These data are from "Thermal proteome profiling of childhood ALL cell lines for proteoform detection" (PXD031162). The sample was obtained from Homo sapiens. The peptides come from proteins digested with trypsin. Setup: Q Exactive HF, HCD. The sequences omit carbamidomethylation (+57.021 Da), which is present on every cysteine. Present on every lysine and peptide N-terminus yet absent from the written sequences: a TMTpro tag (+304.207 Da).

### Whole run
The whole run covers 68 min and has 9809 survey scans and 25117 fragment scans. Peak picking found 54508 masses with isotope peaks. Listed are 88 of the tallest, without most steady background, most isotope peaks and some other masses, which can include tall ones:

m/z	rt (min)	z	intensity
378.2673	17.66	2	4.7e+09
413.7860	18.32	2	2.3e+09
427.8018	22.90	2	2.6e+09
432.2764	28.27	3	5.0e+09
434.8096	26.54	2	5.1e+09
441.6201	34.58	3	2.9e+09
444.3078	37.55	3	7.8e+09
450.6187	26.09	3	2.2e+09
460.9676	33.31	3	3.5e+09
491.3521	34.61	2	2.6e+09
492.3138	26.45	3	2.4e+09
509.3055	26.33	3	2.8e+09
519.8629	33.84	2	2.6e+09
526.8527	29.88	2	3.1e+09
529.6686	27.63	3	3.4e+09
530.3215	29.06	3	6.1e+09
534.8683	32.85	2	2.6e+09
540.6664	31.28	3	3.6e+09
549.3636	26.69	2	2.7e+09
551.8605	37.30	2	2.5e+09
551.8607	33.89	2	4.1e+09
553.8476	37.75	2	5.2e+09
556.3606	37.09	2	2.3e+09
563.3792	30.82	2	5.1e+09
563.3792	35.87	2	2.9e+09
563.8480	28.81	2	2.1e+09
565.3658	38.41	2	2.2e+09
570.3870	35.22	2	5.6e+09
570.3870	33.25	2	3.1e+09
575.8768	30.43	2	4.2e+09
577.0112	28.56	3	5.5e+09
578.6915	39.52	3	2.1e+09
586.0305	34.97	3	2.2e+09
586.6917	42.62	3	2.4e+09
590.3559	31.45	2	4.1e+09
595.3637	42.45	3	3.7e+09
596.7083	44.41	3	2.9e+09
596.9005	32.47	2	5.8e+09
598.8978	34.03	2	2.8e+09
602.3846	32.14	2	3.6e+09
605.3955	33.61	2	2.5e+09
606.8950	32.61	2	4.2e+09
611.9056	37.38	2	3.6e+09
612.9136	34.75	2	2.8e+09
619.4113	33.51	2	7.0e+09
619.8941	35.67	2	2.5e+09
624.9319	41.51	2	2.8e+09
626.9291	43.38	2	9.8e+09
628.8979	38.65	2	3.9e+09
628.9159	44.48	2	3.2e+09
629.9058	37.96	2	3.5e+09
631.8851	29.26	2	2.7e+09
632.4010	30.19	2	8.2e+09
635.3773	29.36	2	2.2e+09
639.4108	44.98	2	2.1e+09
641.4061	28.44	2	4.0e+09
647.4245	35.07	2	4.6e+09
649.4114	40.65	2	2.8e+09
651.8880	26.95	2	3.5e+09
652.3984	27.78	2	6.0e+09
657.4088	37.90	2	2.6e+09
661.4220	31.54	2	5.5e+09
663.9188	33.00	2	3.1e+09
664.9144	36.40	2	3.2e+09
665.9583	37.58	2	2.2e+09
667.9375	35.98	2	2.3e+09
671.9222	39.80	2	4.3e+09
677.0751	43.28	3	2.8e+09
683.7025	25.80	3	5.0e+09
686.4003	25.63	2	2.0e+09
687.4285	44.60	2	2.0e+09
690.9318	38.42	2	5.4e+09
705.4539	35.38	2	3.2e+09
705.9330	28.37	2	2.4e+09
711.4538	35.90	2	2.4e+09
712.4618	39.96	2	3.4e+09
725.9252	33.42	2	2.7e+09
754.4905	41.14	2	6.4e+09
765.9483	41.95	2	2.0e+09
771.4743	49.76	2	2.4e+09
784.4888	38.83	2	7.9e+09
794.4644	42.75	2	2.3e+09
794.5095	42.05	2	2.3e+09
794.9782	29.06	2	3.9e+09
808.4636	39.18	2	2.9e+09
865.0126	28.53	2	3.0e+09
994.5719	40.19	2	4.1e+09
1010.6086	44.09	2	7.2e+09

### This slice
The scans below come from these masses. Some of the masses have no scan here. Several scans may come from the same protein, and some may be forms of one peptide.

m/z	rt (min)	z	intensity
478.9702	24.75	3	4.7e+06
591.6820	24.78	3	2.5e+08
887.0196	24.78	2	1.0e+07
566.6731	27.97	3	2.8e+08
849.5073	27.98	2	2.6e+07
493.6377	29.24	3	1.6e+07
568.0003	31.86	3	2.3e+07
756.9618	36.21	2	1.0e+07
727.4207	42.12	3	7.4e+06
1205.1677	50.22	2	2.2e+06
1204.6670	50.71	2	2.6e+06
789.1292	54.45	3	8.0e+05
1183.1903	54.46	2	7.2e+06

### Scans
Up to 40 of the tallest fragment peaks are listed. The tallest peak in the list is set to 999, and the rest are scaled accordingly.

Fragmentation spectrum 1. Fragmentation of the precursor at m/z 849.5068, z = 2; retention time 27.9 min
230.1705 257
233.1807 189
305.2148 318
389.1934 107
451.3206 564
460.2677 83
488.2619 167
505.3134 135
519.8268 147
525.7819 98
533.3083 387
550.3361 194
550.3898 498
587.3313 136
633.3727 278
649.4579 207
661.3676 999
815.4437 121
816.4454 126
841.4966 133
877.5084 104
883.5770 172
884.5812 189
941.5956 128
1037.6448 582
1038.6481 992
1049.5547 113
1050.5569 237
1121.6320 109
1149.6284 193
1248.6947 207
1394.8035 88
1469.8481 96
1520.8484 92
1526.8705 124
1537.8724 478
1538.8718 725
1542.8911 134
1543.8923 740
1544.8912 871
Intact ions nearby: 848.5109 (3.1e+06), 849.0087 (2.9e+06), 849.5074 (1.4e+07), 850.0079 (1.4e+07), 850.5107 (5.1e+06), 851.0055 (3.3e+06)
Possible identities: {"PMQPGPHVVK": "very high, 99%"}
Protein: Filamin-B (FLNB, O75369)
Fragment ions: 305.2148: cleaved tag, 389.1934: internal PGPH, 451.3206: y1, 488.2619: internal PGPHV, 505.3134: a2, 533.3083: b2, 550.3898: y2, 587.3313: internal PGPHVV, 633.3727: a3, 649.4579: y3, 661.3676: b3, 815.4437: b5, 816.4454: b5+i, 883.5770: y5, 884.5812: y5+i, 1037.6448: y7, 1049.5547: b7

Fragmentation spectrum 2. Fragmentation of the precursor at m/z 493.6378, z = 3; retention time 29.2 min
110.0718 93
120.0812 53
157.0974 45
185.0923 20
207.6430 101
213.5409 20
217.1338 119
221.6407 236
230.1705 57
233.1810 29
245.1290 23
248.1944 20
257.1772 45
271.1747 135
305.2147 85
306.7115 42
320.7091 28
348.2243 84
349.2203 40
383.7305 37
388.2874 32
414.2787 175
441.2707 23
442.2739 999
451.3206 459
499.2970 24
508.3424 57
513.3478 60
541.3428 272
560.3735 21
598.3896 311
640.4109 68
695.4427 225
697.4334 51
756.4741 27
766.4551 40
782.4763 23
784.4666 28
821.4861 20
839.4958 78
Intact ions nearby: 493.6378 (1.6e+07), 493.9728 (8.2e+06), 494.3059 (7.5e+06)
Possible identities: {"HVVGSPFK": "very high, 99%"}
Protein: Filamin-B (FLNB, O75369)
Fragment ions: 110.0718: imm. H, 120.0812: imm. F, 157.0974: internal VG, 185.0923: internal SP, 217.1338: internal PF-CO, 221.6407: b1^2, 245.1290: internal PF, 271.1747: b2^2, 305.2147: cleaved tag, 320.7091: b3^2, 348.2243: y3^2, 349.2203: b4^2, 383.7305: b5-H2O^2, 414.2787: a1, 442.2739: b1, 451.3206: y1, 513.3478: a2, 541.3428: b2, 598.3896: y2, 640.4109: b3, 695.4427: y3, 697.4334: b4, 756.4741: a5, 766.4551: b5-H2O, 782.4763: y4, 784.4666: b5, 821.4861: y5-H2O, 839.4958: y5

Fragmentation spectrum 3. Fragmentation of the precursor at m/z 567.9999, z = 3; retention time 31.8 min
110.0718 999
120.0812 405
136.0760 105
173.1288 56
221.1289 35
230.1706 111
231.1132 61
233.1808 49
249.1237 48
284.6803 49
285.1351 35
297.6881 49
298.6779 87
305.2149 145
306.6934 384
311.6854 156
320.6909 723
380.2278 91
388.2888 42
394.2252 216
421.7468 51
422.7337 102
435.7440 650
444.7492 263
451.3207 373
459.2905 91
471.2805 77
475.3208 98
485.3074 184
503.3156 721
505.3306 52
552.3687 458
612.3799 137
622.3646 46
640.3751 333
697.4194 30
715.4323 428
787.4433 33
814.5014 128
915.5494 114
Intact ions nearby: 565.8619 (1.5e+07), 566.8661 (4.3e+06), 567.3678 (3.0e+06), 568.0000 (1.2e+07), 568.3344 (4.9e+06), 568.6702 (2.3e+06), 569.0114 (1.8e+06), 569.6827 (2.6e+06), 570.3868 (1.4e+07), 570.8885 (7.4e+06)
Possible identities: {"PTHFTVYTK": "very high, 99%"}
Protein: Filamin-B (FLNB, O75369)
Fragment ions: 110.0718: imm. H, 120.0812: imm. F, 136.0760: imm. Y, 221.1289: internal FT-CO, 231.1132: internal FT-H2O, 249.1237: internal FT, 285.1351: internal HF, 305.2149: cleaved tag, 311.6854: b3-H2O^2, 320.6909: b3^2, 394.2252: b4^2, 435.7440: b5-H2O^2, 444.7492: b5^2, 451.3207: y1, 475.3208: a2, 485.3074: b2-H2O, 503.3156: b2, 552.3687: y2, 612.3799: a3, 622.3646: b3-H2O, 640.3751: b3, 697.4194: y3-H2O, 715.4323: y3, 787.4433: b4, 814.5014: y4, 915.5494: y5

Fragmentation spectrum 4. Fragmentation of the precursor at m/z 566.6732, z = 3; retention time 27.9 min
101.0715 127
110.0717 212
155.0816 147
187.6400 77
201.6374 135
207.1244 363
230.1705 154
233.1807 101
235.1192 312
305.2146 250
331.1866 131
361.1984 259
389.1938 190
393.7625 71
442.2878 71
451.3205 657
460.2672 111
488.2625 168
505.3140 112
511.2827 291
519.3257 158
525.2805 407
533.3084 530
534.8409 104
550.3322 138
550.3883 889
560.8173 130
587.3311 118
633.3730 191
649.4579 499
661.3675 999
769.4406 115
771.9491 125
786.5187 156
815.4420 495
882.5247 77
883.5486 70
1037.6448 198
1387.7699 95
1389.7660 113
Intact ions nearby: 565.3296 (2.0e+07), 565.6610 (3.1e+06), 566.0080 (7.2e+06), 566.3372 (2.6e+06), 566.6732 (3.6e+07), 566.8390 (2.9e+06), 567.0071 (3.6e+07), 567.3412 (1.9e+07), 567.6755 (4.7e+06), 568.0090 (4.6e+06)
Same neutral mass as scan 1, at another charge and at about the same time. Shared peaks include scan 1's b2, b3, b5, y1, y2, y3 and y7.
Possible identities: {"PMQPGPHVVK": "very high, 99%"}
Protein: Filamin-B (FLNB, O75369)
Fragment ions: 101.0715: imm. Q, 110.0717: imm. H, 155.0816: internal PG, 207.1244: internal PH-CO, 235.1192: internal PH, 305.2146: cleaved tag, 389.1938: internal PGPH, 393.7625: y4^2, 442.2878: y5^2, 451.3205: y1, 488.2625: internal PGPHV, 505.3140: a2, 519.3257: y7^2, 525.2805: b7^2, 533.3084: b2, 550.3883: y2, 587.3311: internal PGPHVV, 633.3730: a3, 649.4579: y3, 661.3675: b3, 786.5187: y4, 815.4420: b5, 1037.6448: y7

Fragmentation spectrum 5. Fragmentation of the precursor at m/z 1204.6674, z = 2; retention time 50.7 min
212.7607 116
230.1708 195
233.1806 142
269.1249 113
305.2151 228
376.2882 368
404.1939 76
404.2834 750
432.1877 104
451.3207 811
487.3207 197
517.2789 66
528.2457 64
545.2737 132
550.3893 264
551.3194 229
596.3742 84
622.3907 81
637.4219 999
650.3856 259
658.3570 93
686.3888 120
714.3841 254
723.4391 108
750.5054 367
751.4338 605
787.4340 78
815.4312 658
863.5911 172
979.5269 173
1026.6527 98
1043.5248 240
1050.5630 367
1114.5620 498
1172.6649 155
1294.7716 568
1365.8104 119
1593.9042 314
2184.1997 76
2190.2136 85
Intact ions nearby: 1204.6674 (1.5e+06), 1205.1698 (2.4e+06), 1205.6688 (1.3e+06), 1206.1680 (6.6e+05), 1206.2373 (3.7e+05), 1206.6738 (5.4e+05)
Possible identities: {"VM[+15.9949]YTPMAPGNYLISVK": "very high, 99%"}
Protein: Filamin-B (FLNB, O75369)
Fragment ions: 269.1249: internal PGN, 305.2151: cleaved tag, 376.2882: a1, 404.2834: b1, 432.1877: internal PGNY, 451.3207: y1, 487.3207: b2-CH4SO, 545.2737: internal PGNYL, 550.3893: y2, 551.3194: b2, 637.4219: y3, 650.3856: b3-CH4SO, 658.3570: internal PGNYLI, 686.3888: a3, 714.3841: b3, 750.5054: y4, 751.4338: b4-CH4SO, 787.4340: a4, 815.4312: b4, 863.5911: y5, 979.5269: b6-CH4SO, 1026.6527: y6, 1043.5248: b6, 1050.5630: b7-CH4SO, 1114.5620: b7, 1172.6649: parent-CH4SO^2, 1294.7716: y9, 1365.8104: y10, 1593.9042: y12

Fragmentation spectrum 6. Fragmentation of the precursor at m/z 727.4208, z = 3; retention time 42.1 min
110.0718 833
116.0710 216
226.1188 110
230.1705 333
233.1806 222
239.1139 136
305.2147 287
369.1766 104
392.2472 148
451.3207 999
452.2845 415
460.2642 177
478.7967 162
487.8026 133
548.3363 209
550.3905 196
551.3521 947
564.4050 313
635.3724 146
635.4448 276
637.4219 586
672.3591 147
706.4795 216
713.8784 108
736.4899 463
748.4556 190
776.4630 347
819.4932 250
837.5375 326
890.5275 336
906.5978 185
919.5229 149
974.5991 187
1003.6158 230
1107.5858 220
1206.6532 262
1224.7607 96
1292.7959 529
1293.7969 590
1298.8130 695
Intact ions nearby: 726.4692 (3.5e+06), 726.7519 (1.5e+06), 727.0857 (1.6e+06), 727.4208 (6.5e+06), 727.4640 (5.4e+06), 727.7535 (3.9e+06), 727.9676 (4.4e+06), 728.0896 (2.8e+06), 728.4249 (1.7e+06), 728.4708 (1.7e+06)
Possible identities: {"FVPQE[+14.0157]MGVHTVSVK": "high, 90%"}
Protein: Filamin-B (FLNB, O75369)
Fragment ions: 110.0718: imm. H, 226.1188: internal PQ, 239.1139: internal HT, 305.2147: cleaved tag, 369.1766: internal PQE[+14.0157], 451.3207: y1, 452.2845: b1, 478.7967: y6-H2O^2, 487.8026: y6^2, 550.3905: y2, 551.3521: b2, 637.4219: y3, 672.3591: b9^2, 713.8784: b10-H2O^2, 736.4899: y4, 776.4630: b4, 837.5375: y5, 919.5229: b5, 974.5991: y6, 1107.5858: b7, 1206.6532: b8

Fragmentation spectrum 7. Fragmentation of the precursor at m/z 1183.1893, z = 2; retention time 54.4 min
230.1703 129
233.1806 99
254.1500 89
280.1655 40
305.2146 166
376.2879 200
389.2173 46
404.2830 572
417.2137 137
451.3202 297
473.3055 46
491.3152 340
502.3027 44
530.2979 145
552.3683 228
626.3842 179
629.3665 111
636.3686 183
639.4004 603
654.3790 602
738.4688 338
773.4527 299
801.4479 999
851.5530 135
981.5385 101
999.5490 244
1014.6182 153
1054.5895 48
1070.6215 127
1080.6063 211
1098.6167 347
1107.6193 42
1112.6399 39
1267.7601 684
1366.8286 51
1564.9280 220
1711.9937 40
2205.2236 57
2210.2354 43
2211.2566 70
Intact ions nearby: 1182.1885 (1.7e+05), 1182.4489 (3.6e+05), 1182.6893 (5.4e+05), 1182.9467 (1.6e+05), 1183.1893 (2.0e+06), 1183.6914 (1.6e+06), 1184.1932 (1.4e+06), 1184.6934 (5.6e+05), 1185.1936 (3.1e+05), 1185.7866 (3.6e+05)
Possible identities: {"VSYFPTVPGVYIVSTK": "very high, 99%"}
Protein: Filamin-B (FLNB, O75369)
Fragment ions: 254.1500: internal VPG, 305.2146: cleaved tag, 376.2879: a1, 404.2830: b1, 417.2137: internal PGVY, 451.3202: y1, 473.3055: b2-H2O, 491.3152: b2, 530.2979: internal PGVYI, 552.3683: y2, 626.3842: a3, 629.3665: internal PGVYIV, 636.3686: b3-H2O, 639.4004: y3, 654.3790: b3, 738.4688: y4, 773.4527: a4, 801.4479: b4, 851.5530: y5, 999.5490: b6, 1014.6182: y6, 1070.6215: a7, 1080.6063: b7-H2O, 1098.6167: b7, 1267.7601: y9, 1366.8286: y10, 1564.9280: y12, 1711.9937: y13

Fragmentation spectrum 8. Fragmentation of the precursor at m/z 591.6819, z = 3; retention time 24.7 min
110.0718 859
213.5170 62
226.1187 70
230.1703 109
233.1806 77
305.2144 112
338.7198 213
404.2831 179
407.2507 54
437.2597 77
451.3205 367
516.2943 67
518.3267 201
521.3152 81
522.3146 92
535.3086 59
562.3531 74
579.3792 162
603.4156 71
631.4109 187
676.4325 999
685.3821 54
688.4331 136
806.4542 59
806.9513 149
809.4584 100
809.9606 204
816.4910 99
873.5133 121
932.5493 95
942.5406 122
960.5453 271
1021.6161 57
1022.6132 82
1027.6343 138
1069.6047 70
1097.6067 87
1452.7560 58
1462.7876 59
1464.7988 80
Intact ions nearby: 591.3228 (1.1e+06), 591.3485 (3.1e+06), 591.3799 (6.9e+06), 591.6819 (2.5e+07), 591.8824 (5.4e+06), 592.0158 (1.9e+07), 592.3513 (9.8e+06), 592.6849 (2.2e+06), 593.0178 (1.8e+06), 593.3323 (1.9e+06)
Possible identities: {"VNIGQGSHPQK": "very high, 99%"}
Protein: Filamin-B (FLNB, O75369)
Fragment ions: 110.0718: imm. H, 226.1187: internal PQ, 305.2144: cleaved tag, 338.7198: y3^2, 404.2831: b1, 407.2507: y4^2, 451.3205: y1, 518.3267: b2, 562.3531: y2-NH3, 579.3792: y2, 603.4156: a3, 631.4109: b3, 676.4325: y3, 685.3821: y10^2, 688.4331: b4, 816.4910: b5, 873.5133: b6, 932.5493: a7, 942.5406: b7-H2O, 960.5453: b7, 1069.6047: a8, 1097.6067: b8

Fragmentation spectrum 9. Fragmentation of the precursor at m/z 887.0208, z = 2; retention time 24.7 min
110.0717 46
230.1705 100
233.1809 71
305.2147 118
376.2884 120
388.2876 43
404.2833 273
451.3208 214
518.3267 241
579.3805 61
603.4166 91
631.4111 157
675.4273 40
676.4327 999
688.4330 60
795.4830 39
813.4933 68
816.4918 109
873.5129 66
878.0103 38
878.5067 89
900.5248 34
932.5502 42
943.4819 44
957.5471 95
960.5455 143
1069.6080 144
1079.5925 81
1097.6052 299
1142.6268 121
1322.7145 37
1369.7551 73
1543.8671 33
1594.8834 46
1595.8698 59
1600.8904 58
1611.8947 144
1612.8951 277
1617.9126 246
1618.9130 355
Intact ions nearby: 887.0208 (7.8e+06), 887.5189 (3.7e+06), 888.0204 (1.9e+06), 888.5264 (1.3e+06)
The same neutral mass as scan 8, in a different charge state and at about the same time. Shared peaks include scan 8's b4, b5, b6, b7, b8, y1, y2 and y3.
Possible identities: {"VNIGQGSHPQK": "very high, 99%"}
Protein: Filamin-B (FLNB, O75369)
Fragment ions: 110.0717: imm. H, 305.2147: cleaved tag, 376.2884: a1, 404.2833: b1, 451.3208: y1, 518.3267: b2, 579.3805: y2, 603.4166: a3, 631.4111: b3, 676.4327: y3, 688.4330: b4, 795.4830: y4-H2O, 813.4933: y4, 816.4918: b5, 873.5129: b6, 878.0103: parent-H2O^2, 878.5067: parent-NH3^2, 900.5248: y5, 932.5502: a7, 957.5471: y6, 960.5455: b7, 1069.6080: a8, 1079.5925: b8-H2O, 1097.6052: b8, 1142.6268: y8, 1322.7145: b10, 1369.7551: y10

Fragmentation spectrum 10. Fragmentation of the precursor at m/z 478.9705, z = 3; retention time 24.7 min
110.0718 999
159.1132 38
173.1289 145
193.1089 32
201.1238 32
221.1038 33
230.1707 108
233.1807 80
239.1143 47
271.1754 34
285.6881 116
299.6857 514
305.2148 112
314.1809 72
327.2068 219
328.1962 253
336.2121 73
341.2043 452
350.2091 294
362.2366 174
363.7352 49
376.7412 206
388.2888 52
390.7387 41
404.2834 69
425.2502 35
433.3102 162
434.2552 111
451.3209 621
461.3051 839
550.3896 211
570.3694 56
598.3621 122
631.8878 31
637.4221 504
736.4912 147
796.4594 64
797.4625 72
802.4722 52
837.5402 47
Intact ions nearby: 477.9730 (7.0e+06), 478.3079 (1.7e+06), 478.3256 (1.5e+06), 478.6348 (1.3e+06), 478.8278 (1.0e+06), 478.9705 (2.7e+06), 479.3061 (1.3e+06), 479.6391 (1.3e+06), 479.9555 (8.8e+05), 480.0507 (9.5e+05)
Against scan 6, this peptide measures about 745.35 Da lighter. Recurring here: that scan's y1, y2, y3, y4 and y5. Shifted by that mass, divided by the ion's charge: that scan's b7 to 362.2366 (b1 here), b8 to 461.3051 (b2 here), b9^2 to 299.6857 (b3^2 here).
Possible identities: {"GVHTVSVK": "very high, 99%"}
Protein: Filamin-B (FLNB, O75369)
Fragment ions: 110.0718: imm. H, 173.1289: internal TV-CO, 201.1238: internal TV, 221.1038: internal HT-H2O, 239.1143: internal HT, 299.6857: b3^2, 305.2148: cleaved tag, 341.2043: b4-H2O^2, 350.2091: b4^2, 362.2366: b1, 390.7387: b5-H2O^2, 433.3102: a2, 434.2552: b6-H2O^2, 451.3209: y1, 461.3051: b2, 550.3896: y2, 570.3694: a3, 598.3621: b3, 637.4221: y3, 736.4912: y4, 837.5402: y5

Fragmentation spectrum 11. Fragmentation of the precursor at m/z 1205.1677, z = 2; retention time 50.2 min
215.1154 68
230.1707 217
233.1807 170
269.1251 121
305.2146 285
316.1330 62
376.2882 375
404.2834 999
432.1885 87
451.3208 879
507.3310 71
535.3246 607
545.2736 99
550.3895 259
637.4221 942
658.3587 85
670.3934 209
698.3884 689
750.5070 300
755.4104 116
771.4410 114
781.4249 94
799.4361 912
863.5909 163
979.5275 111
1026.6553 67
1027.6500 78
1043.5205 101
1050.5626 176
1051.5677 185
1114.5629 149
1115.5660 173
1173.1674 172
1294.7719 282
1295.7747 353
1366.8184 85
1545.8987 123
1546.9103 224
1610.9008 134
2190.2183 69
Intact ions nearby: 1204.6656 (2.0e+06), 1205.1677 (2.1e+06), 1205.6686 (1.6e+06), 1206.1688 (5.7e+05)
Possible identities: {"VMYTPM[+15.9949]APGNYLISVK at M+1": "very high, 98%"}
Protein: Filamin-B (FLNB, O75369)
Fragment ions: 269.1251: internal PGN, 305.2146: cleaved tag, 316.1330: internal PM[+15.9949]A, 376.2882: a1, 404.2834: b1, 432.1885: internal PGNY, 451.3208: y1, 507.3310: a2, 535.3246: b2, 545.2736: internal PGNYL, 550.3895: y2, 637.4221: y3, 658.3587: internal PGNYLI, 670.3934: a3, 698.3884: b3, 750.5070: y4, 771.4410: a4, 781.4249: b4-H2O, 799.4361: b4, 863.5909: y5, 979.5275: b6-CH4SO, 1026.6553: y6, 1027.6500: y6+i, 1043.5205: b6, 1050.5626: b7-CH4SO, 1051.5677: b7-CH4SO+i, 1114.5629: b7, 1115.5660: b7+i, 1294.7719: y9, 1295.7747: y9+i, 1545.8987: y12-CH4SO, 1546.9103: y12-CH4SO+i

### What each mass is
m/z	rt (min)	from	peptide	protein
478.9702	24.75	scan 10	GVHTVSVK	FLNB
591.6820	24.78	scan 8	VNIGQGSHPQK	FLNB
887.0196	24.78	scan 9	VNIGQGSHPQK	FLNB
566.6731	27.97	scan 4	PMQPGPHVVK	FLNB
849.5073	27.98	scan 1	PMQPGPHVVK	FLNB
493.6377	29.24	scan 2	HVVGSPFK	FLNB
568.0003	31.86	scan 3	PTHFTVYTK	FLNB
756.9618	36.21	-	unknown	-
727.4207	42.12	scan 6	FVPQE[+14.0157]MGVHTVSVK	FLNB
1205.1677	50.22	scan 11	VMYTPM[+15.9949]APGNYLISVK at M+1	FLNB
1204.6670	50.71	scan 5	VM[+15.9949]YTPMAPGNYLISVK	FLNB
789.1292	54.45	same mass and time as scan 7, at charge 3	VSYFPTVPGVYIVSTK	FLNB
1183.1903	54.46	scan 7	VSYFPTVPGVYIVSTK	FLNB

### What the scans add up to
- Scans 1, 2, 3, 4, 5, 6, 7, 8, 9, 10 and 11: 8 peptides of Filamin-B (FLNB, O75369). These scans cover residues 420-429, 734-744, 865-873, 2059-2074, 2157-2170, 2365-2372 and 2440-2455 of its 2602 residues.